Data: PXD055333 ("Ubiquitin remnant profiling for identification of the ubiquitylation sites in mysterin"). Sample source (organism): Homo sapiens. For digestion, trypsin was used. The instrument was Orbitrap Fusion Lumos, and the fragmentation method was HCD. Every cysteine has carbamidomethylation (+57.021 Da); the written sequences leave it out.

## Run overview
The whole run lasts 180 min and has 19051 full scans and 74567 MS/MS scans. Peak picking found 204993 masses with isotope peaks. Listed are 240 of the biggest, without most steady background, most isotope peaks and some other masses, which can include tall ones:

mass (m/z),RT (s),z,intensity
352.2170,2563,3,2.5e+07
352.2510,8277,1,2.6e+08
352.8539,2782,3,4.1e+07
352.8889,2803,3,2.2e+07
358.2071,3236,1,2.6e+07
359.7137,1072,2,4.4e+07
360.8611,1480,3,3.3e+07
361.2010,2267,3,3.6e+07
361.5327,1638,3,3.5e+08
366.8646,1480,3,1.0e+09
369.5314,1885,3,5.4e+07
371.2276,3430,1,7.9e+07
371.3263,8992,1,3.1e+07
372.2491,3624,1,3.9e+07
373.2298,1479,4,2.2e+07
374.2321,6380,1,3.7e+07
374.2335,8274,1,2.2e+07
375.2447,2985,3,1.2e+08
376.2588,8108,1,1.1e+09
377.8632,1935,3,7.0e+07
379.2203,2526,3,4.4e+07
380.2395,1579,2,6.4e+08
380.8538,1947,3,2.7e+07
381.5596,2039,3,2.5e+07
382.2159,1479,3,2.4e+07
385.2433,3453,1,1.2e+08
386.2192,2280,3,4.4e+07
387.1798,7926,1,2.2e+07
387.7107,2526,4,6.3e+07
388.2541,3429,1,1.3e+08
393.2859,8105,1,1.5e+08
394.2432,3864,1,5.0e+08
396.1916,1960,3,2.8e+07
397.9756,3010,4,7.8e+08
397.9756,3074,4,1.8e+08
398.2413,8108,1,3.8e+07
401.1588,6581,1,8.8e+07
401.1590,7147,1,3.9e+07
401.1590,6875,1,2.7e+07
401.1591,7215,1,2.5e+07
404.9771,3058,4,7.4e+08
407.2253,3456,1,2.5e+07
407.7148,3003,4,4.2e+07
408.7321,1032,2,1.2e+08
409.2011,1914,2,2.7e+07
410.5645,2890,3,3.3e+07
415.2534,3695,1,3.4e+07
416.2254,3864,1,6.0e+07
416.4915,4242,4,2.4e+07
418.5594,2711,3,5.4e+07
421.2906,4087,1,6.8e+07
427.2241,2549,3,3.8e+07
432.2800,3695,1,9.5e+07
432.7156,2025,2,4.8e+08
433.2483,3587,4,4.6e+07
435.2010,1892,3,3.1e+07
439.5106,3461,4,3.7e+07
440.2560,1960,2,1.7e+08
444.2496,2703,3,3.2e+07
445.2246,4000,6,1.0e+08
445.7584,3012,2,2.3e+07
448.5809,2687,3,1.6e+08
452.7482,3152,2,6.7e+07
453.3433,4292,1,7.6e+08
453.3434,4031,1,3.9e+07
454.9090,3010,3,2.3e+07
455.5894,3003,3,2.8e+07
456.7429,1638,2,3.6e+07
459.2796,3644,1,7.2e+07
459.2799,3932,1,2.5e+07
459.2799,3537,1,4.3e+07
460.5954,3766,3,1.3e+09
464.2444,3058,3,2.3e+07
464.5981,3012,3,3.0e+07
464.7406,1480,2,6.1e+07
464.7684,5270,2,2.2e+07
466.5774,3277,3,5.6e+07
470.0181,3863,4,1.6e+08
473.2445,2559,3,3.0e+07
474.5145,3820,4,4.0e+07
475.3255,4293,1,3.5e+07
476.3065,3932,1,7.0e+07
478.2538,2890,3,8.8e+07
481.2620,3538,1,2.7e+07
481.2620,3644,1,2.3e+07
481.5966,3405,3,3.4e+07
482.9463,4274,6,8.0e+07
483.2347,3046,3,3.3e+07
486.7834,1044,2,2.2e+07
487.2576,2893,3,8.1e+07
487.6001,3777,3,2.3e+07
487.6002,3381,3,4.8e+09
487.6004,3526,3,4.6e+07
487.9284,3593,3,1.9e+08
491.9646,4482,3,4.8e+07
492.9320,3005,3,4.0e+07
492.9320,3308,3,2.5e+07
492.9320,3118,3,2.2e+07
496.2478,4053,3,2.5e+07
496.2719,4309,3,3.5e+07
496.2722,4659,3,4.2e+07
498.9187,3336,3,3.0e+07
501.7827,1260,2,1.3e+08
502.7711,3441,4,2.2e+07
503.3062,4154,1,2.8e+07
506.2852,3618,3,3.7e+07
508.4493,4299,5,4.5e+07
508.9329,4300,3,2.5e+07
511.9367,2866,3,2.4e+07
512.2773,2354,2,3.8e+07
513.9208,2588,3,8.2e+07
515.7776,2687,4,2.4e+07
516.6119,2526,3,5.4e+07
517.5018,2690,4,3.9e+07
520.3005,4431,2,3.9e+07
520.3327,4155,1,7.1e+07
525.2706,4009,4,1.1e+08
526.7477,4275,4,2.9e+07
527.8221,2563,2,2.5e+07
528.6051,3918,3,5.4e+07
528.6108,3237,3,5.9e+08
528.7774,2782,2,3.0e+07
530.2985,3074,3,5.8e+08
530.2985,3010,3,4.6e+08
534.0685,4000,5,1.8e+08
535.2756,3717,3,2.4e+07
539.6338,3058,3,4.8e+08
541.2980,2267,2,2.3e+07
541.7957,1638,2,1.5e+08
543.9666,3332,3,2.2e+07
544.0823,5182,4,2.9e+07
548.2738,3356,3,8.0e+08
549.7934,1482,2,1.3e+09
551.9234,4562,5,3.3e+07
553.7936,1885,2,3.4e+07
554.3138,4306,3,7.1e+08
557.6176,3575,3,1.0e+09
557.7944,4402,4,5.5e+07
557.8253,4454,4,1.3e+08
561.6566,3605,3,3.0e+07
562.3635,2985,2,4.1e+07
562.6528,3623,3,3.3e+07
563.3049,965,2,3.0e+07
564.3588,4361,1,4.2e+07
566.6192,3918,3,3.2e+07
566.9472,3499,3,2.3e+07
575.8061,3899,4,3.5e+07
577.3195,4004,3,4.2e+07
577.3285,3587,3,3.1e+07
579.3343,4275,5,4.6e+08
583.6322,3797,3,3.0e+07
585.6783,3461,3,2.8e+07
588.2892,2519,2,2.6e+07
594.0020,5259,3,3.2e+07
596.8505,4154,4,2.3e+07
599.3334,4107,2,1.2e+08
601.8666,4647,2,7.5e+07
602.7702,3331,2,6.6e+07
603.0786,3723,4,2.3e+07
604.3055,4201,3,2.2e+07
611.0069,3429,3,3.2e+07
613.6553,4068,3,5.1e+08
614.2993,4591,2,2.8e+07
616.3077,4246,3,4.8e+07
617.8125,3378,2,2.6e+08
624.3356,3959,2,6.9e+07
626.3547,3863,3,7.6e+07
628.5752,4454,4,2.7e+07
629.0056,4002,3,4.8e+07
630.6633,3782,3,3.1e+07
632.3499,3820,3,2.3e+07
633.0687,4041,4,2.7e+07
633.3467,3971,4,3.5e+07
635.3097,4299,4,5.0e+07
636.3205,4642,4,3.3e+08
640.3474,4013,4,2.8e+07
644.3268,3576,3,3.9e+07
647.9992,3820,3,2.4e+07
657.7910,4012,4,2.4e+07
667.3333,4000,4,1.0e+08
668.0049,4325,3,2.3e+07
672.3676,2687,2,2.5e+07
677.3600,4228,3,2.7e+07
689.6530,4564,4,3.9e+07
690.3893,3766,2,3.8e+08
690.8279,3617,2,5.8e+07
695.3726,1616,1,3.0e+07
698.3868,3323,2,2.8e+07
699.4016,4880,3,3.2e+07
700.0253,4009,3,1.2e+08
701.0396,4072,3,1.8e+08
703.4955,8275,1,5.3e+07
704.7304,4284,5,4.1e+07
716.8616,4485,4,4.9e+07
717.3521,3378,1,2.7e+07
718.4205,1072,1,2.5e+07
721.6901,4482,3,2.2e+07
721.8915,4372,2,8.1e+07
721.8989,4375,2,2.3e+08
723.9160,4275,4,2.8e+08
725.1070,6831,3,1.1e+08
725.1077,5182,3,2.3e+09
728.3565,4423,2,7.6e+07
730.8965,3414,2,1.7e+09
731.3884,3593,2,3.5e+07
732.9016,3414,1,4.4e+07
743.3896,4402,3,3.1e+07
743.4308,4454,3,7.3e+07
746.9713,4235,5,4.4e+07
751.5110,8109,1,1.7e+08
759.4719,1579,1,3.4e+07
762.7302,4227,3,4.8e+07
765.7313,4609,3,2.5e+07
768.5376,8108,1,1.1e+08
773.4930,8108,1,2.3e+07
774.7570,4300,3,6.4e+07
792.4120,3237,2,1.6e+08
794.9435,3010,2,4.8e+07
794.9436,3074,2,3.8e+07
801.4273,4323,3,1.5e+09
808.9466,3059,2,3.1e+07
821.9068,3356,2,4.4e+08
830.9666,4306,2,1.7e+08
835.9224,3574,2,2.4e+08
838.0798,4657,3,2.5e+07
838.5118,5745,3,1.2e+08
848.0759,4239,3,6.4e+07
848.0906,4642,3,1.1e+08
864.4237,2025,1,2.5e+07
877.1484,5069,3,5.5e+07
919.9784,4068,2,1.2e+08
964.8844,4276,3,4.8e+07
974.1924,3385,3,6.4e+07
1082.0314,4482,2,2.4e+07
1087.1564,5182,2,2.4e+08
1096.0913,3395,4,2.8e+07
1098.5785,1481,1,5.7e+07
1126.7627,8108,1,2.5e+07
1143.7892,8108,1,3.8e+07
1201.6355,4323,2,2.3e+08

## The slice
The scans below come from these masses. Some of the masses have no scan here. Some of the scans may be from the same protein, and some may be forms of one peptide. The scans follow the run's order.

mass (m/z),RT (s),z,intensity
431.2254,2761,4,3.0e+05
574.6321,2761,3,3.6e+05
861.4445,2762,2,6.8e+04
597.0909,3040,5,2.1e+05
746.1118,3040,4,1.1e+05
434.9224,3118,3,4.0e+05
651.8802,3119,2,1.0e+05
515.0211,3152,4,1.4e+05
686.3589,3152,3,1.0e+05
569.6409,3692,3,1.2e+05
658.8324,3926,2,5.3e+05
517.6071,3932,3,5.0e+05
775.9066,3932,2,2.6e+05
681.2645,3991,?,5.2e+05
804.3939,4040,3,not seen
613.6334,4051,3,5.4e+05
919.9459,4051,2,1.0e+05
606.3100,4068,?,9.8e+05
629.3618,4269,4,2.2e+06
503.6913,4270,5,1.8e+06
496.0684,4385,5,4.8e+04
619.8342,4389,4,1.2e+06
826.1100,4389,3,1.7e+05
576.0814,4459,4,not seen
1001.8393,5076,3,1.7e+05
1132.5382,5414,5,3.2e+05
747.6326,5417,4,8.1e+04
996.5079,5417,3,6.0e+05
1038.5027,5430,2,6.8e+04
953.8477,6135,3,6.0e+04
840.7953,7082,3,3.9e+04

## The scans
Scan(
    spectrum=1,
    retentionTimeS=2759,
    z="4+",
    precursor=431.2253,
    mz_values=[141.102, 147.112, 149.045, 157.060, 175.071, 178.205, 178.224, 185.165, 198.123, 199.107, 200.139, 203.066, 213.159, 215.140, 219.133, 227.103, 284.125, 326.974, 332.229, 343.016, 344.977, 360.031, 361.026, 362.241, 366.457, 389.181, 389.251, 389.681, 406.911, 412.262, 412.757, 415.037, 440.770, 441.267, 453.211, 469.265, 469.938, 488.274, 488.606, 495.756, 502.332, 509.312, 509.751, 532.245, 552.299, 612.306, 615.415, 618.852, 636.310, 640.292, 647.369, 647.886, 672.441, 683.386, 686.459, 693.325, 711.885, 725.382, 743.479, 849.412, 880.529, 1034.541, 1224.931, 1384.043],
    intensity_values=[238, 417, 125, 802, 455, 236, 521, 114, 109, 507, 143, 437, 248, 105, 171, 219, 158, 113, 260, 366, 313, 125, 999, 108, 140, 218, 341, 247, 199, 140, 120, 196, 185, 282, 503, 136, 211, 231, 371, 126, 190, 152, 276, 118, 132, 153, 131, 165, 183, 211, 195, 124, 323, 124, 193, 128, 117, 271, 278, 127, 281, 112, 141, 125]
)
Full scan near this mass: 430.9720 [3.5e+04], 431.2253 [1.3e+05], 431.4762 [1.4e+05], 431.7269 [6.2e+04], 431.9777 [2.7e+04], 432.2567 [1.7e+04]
Interpretation: SDPEGENIHAGLLK(gg)K (very high, 99%)
Peak annotations: 175.071 -> a2 | 203.066 -> b2 | 147.112 -> y1 | 389.251 -> y2 | 672.441 -> y5 | 880.529 -> y7 | 743.479 -> y6 | 640.292 -> internal PEGENI | 647.369 -> y11^2 | 502.332 -> y3 | 440.770 -> y7^2 | 618.852 -> y10^2 | 284.125 -> internal PEG | 615.415 -> y4 | 711.885 -> y12^2

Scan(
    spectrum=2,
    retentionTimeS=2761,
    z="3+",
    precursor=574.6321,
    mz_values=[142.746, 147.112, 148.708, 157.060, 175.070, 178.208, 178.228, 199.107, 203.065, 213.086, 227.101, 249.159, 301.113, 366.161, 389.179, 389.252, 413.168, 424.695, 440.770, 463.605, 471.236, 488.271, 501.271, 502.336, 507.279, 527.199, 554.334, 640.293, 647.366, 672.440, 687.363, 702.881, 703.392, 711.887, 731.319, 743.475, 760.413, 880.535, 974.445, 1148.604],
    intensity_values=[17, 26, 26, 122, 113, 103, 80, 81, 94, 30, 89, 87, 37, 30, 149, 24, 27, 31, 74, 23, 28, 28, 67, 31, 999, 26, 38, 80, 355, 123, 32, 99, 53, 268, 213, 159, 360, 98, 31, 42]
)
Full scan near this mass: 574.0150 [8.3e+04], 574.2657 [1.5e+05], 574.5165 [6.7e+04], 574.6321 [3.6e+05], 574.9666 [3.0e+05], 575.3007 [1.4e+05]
The same neutral mass as scan 1, at another charge and at about the same time. Shared peaks include scan 1's y2, y3, y5, y6, y7, y7^2, y11^2 and y12^2.
Interpretation: SDPEGENIHAGLLK(gg)K (high, 85%) / SDPEGENIHAGLLKK(gg) (very low, 15%)
Same sequence; the site is what is uncertain.
Peak annotations (best match): 507.279 -> y13^3 | 760.413 -> y13^2 | 647.366 -> y11^2 | 711.887 -> y12^2 | 743.475 -> y6 | 672.440 -> y5 | 175.070 -> a2 | 702.881 -> y12-H2O^2 | 880.535 -> y7 | 203.065 -> b2 | 227.101 -> internal PE | 199.107 -> internal PE-CO | 640.293 -> internal PEGENI | 440.770 -> y7^2 | 554.334 -> y9^2 | 301.113 -> internal GEN | 502.336 -> y3 | 213.086 -> internal DP | 413.168 -> internal PEGE | 147.112 -> y1 | 389.252 -> y2

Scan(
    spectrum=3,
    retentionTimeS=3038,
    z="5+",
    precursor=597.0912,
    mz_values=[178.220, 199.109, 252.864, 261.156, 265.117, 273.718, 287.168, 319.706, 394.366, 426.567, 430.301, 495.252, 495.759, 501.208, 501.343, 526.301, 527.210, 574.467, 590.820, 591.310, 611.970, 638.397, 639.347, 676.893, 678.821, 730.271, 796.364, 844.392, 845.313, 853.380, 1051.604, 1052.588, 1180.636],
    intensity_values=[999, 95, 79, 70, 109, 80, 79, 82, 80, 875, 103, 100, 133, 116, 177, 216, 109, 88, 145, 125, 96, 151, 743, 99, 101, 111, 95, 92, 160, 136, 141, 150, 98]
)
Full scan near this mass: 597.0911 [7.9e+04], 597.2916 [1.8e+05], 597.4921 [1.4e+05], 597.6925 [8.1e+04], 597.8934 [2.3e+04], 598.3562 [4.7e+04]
Interpretation: YEHANDDKSSLK(gg)SDPEGENIHAGLLK (low, 45%) / YEHANDDK(gg)SSLKSDPEGENIHAGLLK (low, 40%)
Same sequence; the site is what is uncertain.
Peak annotations (best match): 426.567 -> y12^3 | 639.347 -> y12^2 | 526.301 -> y10^2 | 501.343 -> y5 | 845.313 -> b7 | 638.397 -> y6 | 590.820 -> y11^2 | 1051.604 -> y10 | 501.208 -> b4 | 730.271 -> b6 | 265.117 -> a2 | 527.210 -> internal PEGEN | 430.301 -> y4 | 1180.636 -> y11 | 319.706 -> y6^2

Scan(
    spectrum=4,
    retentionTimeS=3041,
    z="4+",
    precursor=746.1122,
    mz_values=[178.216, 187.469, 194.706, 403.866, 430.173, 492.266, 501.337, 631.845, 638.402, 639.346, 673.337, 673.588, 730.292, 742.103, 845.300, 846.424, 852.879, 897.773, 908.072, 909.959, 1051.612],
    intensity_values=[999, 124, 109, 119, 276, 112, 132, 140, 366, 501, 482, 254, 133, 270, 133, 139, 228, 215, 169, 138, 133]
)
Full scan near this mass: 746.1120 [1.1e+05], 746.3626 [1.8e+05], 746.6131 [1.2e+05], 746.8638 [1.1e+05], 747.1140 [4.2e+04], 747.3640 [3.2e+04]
Interpretation: YEHANDDKSSLK(gg)SDPEGENIHAGLLK (low, 50%) / YEHANDDK(gg)SSLKSDPEGENIHAGLLK (low, 40%)
Same sequence; the site is what is uncertain.
Peak annotations (best match): 639.346 -> y12^2 | 638.402 -> y6 | 430.173 -> b3 | 852.879 -> b14^2 | 908.072 -> b24^3 | 730.292 -> b6 | 845.300 -> b7 | 501.337 -> y5

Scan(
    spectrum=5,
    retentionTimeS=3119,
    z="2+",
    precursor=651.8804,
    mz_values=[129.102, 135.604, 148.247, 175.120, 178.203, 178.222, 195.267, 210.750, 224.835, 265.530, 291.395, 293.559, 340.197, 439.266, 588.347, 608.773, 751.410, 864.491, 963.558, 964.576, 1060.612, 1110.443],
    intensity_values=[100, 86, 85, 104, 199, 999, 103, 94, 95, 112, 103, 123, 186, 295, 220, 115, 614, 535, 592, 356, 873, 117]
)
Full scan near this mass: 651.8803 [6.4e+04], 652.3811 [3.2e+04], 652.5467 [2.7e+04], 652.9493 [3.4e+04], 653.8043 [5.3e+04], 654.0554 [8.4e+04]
Interpretation: K(gg)PVIYLSAAAR (very high, 99%)
Peak annotations: 1060.612 -> y10 | 751.410 -> y7 | 963.558 -> y9 | 864.491 -> y8 | 439.266 -> b3 | 588.347 -> y6 | 340.197 -> b2 | 175.120 -> y1

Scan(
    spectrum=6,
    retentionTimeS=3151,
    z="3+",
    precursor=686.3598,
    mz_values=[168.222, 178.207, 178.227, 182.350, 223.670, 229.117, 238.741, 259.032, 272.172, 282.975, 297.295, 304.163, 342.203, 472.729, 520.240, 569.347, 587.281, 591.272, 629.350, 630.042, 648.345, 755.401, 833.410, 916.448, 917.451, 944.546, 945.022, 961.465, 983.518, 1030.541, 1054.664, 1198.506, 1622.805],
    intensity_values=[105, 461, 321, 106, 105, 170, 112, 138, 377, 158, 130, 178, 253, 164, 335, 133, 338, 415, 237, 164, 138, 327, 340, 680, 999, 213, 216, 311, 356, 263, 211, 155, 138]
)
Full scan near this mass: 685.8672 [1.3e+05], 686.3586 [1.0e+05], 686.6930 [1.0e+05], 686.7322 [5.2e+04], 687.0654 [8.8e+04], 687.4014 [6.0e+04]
Interpretation: KGIQEAQVELQK(gg)ASEER (high, 90%)
Peak annotations: 591.272 -> y5 | 983.518 -> b9 | 833.410 -> y6 | 520.240 -> y4 | 755.401 -> b7 | 961.465 -> y7 | 342.203 -> internal VEL | 304.163 -> y2 | 472.729 -> y7-NH3^2

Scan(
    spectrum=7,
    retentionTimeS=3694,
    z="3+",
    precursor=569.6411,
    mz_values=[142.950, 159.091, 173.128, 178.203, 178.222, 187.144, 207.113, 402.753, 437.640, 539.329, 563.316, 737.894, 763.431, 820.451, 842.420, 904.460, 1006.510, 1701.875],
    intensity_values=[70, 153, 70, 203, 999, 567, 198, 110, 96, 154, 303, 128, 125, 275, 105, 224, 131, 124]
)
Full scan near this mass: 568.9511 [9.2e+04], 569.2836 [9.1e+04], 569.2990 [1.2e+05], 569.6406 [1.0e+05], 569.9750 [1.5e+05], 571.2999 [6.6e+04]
Interpretation: TIQTLGSWGSLSK(gg)SK (low, 55%) / TIQTLGSWGSLSKSK(gg) (very low, 5%) / other (low, 40%)
Same sequence; the site is what is uncertain.
Peak annotations (best match): 187.144 -> a2 | 563.316 -> y4 | 820.451 -> y7 | 539.329 -> b5-H2O | 159.091 -> imm W | 737.894 -> y13-H2O^2 | 763.431 -> y6

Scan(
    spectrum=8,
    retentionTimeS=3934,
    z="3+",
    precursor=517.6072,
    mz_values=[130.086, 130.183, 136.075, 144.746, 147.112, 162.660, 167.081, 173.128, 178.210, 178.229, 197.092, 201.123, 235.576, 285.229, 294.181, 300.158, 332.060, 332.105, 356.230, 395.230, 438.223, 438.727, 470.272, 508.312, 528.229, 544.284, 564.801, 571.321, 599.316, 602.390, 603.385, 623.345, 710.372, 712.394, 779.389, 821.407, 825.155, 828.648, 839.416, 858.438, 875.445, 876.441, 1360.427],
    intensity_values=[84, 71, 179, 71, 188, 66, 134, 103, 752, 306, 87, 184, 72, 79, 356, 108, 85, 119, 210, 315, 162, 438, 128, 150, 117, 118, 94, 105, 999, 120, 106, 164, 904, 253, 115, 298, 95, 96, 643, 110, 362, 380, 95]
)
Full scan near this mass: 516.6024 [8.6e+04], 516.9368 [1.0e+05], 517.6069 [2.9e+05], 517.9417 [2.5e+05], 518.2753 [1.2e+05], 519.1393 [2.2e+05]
Interpretation: K(gg)LNELESDLTFK (very high, 99%)
Peak annotations: 599.316 -> b4 | 710.372 -> y6 | 839.416 -> y7 | 294.181 -> y2 | 395.230 -> y3 | 821.407 -> y7-H2O | 712.394 -> b5 | 356.230 -> b2 | 147.112 -> y1 | 623.345 -> y5 | 508.312 -> y4 | 470.272 -> b3 | 300.158 -> b4^2 | 571.321 -> a4 | 130.086 -> y1-NH3

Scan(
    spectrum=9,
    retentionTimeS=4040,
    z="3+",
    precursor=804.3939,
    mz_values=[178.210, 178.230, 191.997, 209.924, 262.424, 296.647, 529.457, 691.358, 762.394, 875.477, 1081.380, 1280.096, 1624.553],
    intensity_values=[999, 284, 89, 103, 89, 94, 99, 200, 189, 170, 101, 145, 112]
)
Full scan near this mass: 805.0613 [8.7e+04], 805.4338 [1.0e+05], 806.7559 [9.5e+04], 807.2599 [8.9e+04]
Interpretation: SSQMETK(gg)SLSNTQLASMANLR (low, 60%) / other (low, 40%)
Peak annotations: 691.358 -> y6 | 762.394 -> y7 | 875.477 -> y8

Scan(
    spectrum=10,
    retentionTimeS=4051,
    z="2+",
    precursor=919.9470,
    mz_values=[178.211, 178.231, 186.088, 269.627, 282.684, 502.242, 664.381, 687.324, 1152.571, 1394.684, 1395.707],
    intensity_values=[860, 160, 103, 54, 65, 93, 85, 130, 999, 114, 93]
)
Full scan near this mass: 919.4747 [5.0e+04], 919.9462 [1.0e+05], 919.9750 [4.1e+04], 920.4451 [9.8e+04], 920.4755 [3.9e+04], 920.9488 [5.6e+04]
Interpretation: GQMQK(gg)PFEDASFALR (high, 90%)
Peak annotations: 1152.571 -> y10 | 687.324 -> b5 | 186.088 -> b2 | 502.242 -> internal MQK(gg) | 664.381 -> y6

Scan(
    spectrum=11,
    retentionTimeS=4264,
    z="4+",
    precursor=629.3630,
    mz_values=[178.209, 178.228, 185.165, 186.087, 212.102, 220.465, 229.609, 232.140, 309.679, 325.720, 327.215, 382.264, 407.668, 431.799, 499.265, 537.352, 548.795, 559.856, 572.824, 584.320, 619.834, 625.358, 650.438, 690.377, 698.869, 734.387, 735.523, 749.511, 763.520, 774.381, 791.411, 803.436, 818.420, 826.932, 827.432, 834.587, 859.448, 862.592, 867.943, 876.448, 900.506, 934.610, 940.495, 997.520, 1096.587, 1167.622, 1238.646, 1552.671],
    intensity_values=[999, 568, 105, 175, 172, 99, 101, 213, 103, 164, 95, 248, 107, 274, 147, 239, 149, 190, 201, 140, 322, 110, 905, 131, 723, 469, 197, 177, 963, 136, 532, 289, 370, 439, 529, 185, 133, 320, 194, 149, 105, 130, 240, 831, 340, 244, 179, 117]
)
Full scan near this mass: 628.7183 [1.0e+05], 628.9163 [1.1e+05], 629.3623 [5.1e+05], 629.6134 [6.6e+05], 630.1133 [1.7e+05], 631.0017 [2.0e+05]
Interpretation: GRLPLLLVANAGTAAVGHTDK(gg)IGR (very high, 99%)
Peak annotations: 763.520 -> b7 | 650.438 -> b6 | 997.520 -> y8 | 698.869 -> y13^2 | 791.411 -> y15^2 | 827.432 -> y16^2 isotope | 734.387 -> y14^2 | 826.932 -> y16^2 | 818.420 -> y16-NH3^2 | 1096.587 -> y9 | 619.834 -> y11^2 | 862.592 -> b8 | 803.436 -> y6 | 431.799 -> b8^2 | 382.264 -> b7^2 | 1167.622 -> y10 | 940.495 -> y7 | 537.352 -> b5 | 232.140 -> y2 | 735.523 -> a7 | 867.943 -> y17-NH3^2 | 559.856 -> b11^2 | 1238.646 -> y11 | 186.087 -> internal AN | 325.720 -> b6^2 | 548.795 -> y9^2 | 876.448 -> y17^2 | 499.265 -> y8^2 | 584.320 -> y10^2 | 327.215 -> b3

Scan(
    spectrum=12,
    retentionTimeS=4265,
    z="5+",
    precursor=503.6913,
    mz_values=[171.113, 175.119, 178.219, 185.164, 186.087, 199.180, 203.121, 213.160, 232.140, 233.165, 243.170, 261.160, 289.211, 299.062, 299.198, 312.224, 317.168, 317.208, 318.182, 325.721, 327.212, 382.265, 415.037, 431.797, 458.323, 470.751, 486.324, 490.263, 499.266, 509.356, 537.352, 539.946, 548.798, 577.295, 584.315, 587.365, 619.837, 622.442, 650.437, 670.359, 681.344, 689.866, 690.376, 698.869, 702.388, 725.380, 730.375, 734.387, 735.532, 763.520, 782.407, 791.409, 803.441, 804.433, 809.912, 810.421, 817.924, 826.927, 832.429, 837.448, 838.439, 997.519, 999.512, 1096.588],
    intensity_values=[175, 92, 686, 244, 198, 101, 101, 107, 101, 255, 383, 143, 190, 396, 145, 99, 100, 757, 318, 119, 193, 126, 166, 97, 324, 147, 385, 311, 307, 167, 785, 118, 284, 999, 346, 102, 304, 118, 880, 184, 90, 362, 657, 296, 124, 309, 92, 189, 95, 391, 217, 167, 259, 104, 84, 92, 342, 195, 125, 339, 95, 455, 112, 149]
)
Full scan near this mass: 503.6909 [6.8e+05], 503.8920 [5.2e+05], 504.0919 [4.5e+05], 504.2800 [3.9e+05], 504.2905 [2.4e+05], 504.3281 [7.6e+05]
Same neutral mass as scan 11, at another charge and at about the same time. Shared peaks include that scan's y9, y9^2, y10^2, y11^2, y13^2, y14^2, y15^2 and y16^2.
Interpretation: GRLPLLLVANAGTAAVGHTDK(gg)IGR (very high, 99%)
Peak annotations: 650.437 -> b6 | 537.352 -> b5 | 317.208 -> b6-NH3^2 | 997.519 -> y8 | 763.520 -> b7 | 689.866 -> y13-H2O^2 | 584.315 -> y10^2 | 817.924 -> y16-H2O^2 | 490.263 -> y8-H2O^2 | 725.380 -> y14-H2O^2 | 499.266 -> y8^2 | 619.837 -> y11^2 | 698.869 -> y13^2 | 548.798 -> y9^2 | 803.441 -> y6 | 185.164 -> internal LV-CO | 782.407 -> y15-H2O^2 | 186.087 -> internal AN | 826.927 -> y16^2 | 327.212 -> b3 | 734.387 -> y14^2 | 670.359 -> y12^2 | 171.113 -> internal VA | 509.356 -> a5 | 791.409 -> y15^2 | 1096.588 -> y9 | 470.751 -> y7^2 | 382.265 -> b7^2 | 702.388 -> y5 | 325.721 -> b6^2 | 622.442 -> a6 | 213.160 -> internal LV | 587.365 -> y4 | 232.140 -> y2 | 431.797 -> b8^2 | 175.119 -> y1

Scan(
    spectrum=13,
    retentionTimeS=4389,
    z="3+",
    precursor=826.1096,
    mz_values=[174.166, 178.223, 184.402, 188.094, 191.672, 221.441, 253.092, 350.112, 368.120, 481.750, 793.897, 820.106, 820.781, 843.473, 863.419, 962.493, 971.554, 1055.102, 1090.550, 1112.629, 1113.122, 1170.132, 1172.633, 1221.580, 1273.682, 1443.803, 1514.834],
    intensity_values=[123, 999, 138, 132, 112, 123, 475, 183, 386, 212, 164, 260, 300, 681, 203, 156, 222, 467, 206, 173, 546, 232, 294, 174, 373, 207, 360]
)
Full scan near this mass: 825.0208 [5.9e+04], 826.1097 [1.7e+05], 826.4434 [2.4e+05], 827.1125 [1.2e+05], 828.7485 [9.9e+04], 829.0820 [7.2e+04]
Interpretation: HDDPALTLVAGLTSNKPTDK(gg)LR (very high, 98%)
Peak annotations: 843.473 -> y6 | 253.092 -> b2 | 1055.102 -> y19^2 | 368.120 -> b3 | 1273.682 -> y10 | 1514.834 -> y13 | 1172.633 -> y9 | 820.106 -> precursor-H2O^3 | 1170.132 -> y21^2 | 971.554 -> y7 | 481.750 -> b9^2 | 1443.803 -> y12 | 1090.550 -> b11 | 863.419 -> b8 | 350.112 -> b3-H2O | 1112.629 -> y20^2 | 962.493 -> b9

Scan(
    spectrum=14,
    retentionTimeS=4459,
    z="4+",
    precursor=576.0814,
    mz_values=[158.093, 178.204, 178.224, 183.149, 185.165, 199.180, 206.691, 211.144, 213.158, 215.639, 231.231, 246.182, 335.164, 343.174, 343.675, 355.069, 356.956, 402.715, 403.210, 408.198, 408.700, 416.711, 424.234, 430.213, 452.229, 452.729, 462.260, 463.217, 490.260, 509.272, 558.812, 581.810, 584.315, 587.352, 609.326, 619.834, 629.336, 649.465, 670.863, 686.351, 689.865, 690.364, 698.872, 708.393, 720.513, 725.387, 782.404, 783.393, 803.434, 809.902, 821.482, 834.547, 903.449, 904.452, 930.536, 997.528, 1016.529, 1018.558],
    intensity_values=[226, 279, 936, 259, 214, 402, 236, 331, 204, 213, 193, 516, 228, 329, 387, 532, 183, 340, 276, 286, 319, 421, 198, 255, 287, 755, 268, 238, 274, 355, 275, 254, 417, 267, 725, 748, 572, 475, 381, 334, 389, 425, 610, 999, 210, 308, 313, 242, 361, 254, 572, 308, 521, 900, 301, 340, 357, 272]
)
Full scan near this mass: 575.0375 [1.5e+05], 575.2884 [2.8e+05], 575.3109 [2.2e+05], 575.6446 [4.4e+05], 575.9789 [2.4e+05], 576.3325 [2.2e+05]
Against scan 12, this peptide measures about 213.12 Da lighter. Shared peaks include scan 12's y4, y6, y8, y10^2, y11^2 and y13^2.
Interpretation: LPLLLVANAGTAAVGHTDK(gg)IGR (high, 90%)
Peak annotations: 619.834 -> y11^2 | 698.872 -> y13^2 | 649.465 -> b6 | 690.364 -> y13-NH3^2 | 584.315 -> y10^2 | 689.865 -> y13-H2O^2 | 803.434 -> y6 | 997.528 -> y8 | 211.144 -> b2 | 782.404 -> y15-H2O^2 | 725.387 -> y14-H2O^2 | 834.547 -> b8 | 490.260 -> y8-H2O^2 | 587.352 -> y4 | 183.149 -> a2 | 158.093 -> y1-NH3 | 720.513 -> b7

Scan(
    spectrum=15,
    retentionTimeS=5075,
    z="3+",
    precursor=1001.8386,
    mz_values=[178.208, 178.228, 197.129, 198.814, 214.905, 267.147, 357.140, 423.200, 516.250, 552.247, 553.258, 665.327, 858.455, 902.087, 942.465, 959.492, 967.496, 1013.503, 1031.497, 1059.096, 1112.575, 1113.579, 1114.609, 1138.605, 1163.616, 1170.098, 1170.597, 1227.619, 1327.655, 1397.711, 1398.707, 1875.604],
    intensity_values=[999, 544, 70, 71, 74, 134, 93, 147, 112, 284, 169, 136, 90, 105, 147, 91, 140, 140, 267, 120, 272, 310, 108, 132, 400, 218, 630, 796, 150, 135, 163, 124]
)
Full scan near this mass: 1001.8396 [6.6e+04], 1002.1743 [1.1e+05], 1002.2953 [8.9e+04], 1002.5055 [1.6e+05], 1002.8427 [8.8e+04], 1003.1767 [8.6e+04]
Interpretation: FFQELPGSDPVFK(gg)AVPVPNM(ox)TPSGVGR (low, 60%) / other (low, 40%)
Peak annotations: 1227.619 -> y12 | 1163.616 -> y12-CH4SO | 552.247 -> b4 | 1112.575 -> y21-H2O^2 | 1031.497 -> y10 | 1170.098 -> y22^2 | 553.258 -> internal PGSDPV | 1398.707 -> y14 isotope | 423.200 -> b3 | 967.496 -> y10-CH4SO | 665.327 -> b5 | 1397.711 -> y14 | 267.147 -> a2 | 516.250 -> y10^2 | 357.140 -> internal PGSD

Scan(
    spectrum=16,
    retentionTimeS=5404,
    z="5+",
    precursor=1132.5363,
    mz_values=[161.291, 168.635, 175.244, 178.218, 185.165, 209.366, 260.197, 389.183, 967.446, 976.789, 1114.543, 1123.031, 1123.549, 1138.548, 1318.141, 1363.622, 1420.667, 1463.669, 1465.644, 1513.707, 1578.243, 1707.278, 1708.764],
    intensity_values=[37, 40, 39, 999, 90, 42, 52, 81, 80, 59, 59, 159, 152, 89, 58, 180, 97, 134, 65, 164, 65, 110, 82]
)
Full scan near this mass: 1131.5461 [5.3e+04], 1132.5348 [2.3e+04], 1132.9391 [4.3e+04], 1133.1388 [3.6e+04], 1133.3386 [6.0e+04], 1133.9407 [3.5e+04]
Interpretation: not identified

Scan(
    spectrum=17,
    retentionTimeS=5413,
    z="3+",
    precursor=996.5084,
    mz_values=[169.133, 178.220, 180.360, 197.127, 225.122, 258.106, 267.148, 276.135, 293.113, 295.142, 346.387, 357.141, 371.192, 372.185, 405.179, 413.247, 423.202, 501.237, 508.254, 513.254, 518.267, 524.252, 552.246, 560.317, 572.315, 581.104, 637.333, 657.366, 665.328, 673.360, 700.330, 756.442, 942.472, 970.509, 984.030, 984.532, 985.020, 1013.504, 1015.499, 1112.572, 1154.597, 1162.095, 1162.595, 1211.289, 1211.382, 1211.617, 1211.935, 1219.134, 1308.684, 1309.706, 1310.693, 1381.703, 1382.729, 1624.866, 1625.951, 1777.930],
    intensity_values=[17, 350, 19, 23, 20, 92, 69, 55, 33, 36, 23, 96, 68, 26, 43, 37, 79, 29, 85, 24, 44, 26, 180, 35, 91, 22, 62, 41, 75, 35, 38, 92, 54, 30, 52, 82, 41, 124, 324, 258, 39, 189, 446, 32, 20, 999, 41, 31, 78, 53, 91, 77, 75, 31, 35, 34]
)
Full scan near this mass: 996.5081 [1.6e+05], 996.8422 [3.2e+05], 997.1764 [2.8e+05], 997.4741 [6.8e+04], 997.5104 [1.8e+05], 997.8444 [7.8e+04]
Interpretation: FFQELPGSDPVFK(gg)AVPVPNMTPSGVGR (high, 90%)
Peak annotations: 1211.617 -> y12 | 1162.595 -> y22^2 isotope | 1015.499 -> y10 | 1162.095 -> y22^2 | 552.246 -> b4 | 357.141 -> internal PGSD | 258.106 -> internal QE | 756.442 -> internal PVFK(gg)AV | 572.315 -> y6 | 1310.693 -> y13 | 508.254 -> y10^2 | 984.532 -> y18^2 isotope | 423.202 -> b3 | 665.328 -> b5 | 267.148 -> a2 | 371.192 -> internal QEL | 637.333 -> a5 | 276.135 -> internal FQ | 984.030 -> y18^2 | 405.179 -> internal FQE | 413.247 -> internal K(gg)AV | 295.142 -> b2 | 560.317 -> internal VFK(gg)A | 673.360 -> y7 | 524.252 -> a4 | 197.127 -> internal PV | 169.133 -> internal PV-CO

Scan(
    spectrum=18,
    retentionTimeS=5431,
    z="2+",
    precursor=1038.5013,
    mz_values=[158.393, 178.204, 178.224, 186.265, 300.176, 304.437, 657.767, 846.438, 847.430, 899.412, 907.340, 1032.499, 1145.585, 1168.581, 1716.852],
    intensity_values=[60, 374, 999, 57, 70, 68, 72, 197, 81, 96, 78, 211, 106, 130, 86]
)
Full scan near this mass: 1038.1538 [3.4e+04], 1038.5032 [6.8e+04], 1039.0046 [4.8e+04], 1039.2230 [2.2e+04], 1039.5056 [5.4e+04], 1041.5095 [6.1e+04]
Interpretation: (ac)-MDASLEK(gg)IADPTLAEMGK (low, 60%) / other (low, 40%)
Peak annotations: 1032.499 -> y10 | 846.438 -> y8 | 1145.585 -> y11 | 1716.852 -> y15

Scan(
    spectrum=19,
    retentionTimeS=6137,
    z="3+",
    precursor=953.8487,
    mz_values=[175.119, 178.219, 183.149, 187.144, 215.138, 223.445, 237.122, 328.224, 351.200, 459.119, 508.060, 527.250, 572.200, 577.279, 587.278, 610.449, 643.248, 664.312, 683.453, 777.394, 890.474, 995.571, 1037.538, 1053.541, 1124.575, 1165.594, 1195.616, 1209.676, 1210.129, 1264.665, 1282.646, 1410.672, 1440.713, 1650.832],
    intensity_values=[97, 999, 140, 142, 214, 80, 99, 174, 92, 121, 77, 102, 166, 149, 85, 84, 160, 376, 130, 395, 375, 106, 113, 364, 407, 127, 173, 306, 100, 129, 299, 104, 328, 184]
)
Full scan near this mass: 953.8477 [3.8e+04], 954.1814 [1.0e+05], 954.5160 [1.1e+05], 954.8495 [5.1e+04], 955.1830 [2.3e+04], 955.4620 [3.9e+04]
Interpretation: TLLLK(gg)SPDVQPISASAAYILSEICR (very high, 99%)
Peak annotations: 1124.575 -> y9 | 777.394 -> y6 | 664.312 -> y5 | 890.474 -> y7 | 1053.541 -> y8 | 1440.713 -> y13 | 1209.676 -> b10 | 1282.646 -> y11 | 215.138 -> b2 | 1650.832 -> y15 | 328.224 -> b3 | 1195.616 -> y10 | 577.279 -> y4 | 187.144 -> a2 | 683.453 -> b5 | 1210.129 -> y21^2 | 175.119 -> y1

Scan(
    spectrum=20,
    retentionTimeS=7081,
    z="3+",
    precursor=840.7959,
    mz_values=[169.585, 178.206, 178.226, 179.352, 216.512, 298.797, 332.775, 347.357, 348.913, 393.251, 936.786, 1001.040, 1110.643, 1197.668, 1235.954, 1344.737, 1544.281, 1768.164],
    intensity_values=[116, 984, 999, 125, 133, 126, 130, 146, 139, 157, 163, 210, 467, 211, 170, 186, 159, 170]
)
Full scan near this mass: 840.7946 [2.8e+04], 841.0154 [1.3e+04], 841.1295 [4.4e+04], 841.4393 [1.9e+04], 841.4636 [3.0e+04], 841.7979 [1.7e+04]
Interpretation: (pyro)-QIPVVGSVLNWFSPVQALQK(gg)GR (low, 60%) / other (low, 40%)
Peak annotations: 1110.643 -> y9 | 1197.668 -> y10 | 1001.040 -> y17^2 | 1344.737 -> y11

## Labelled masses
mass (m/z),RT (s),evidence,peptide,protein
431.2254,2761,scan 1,SDPEGENIHAGLLK(gg)K,PDXDC1
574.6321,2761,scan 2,SDPEGENIHAGLLK(gg)K (site uncertain),PDXDC1
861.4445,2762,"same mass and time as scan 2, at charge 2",SDPEGENIHAGLLK(gg)K (site uncertain),PDXDC1
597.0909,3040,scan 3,YEHANDDKSSLK(gg)SDPEGENIHAGLLK (site uncertain),PDXDC1
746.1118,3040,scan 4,YEHANDDKSSLK(gg)SDPEGENIHAGLLK (site uncertain),PDXDC1
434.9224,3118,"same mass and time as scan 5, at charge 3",K(gg)PVIYLSAAAR,PDXDC1 (or a close relative)
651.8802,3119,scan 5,K(gg)PVIYLSAAAR,PDXDC1 (or a close relative)
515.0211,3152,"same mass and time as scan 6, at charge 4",KGIQEAQVELQK(gg)ASEER,PDXDC1
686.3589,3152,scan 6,KGIQEAQVELQK(gg)ASEER,PDXDC1
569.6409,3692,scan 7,TIQTLGSWGSLSK(gg)SK (uncertain),"RASA2, if the peptide is right"
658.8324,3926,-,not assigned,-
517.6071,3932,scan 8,K(gg)LNELESDLTFK,PDXDC1
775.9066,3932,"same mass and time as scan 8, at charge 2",K(gg)LNELESDLTFK,PDXDC1
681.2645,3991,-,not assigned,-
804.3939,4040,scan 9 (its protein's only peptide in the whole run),SSQMETK(gg)SLSNTQLASMANLR (uncertain),"LRIF1, if the peptide is right (rests on one peptide)"
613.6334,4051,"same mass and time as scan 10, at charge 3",GQMQK(gg)PFEDASFALR,PIN1
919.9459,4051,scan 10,GQMQK(gg)PFEDASFALR,PIN1
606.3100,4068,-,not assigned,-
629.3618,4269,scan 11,GRLPLLLVANAGTAAVGHTDK(gg)IGR,PDXDC1 (or a close relative)
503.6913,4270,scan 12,GRLPLLLVANAGTAAVGHTDK(gg)IGR,PDXDC1 (or a close relative)
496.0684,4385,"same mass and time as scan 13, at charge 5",HDDPALTLVAGLTSNKPTDK(gg)LR,PDXDC1
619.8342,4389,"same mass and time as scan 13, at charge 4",HDDPALTLVAGLTSNKPTDK(gg)LR,PDXDC1
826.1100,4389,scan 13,HDDPALTLVAGLTSNKPTDK(gg)LR,PDXDC1
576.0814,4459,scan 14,LPLLLVANAGTAAVGHTDK(gg)IGR,PDXDC1 (or a close relative)
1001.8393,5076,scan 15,FFQELPGSDPVFK(gg)AVPVPNM(ox)TPSGVGR (uncertain),"PDXDC1, if the peptide is right"
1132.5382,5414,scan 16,not assigned,-
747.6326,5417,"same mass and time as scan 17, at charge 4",FFQELPGSDPVFK(gg)AVPVPNMTPSGVGR,PDXDC1
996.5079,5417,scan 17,FFQELPGSDPVFK(gg)AVPVPNMTPSGVGR,PDXDC1
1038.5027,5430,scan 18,(ac)-MDASLEK(gg)IADPTLAEMGK (uncertain),"PDXDC1 (or a close relative), if the peptide is right"
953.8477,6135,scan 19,TLLLK(gg)SPDVQPISASAAYILSEICR,RASA2
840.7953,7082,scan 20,(pyro)-QIPVVGSVLNWFSPVQALQK(gg)GR (uncertain),"PDXDC1, if the peptide is right"

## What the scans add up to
- Scans 1, 2, 3, 4, 5, 6, 8, 11, 12, 13, 14 and 17: 9 peptides of Pyridoxal-dependent decarboxylase domain-containing protein 1 (PDXDC1, Q6P996). These scans cover residues 173-183, 232-255, 316-337, 394-420, 525-562 and 615-631 of its 788 residues. 3 of the peptides could also come from a close relative. Scans 15, 18 and 20 may belong here too.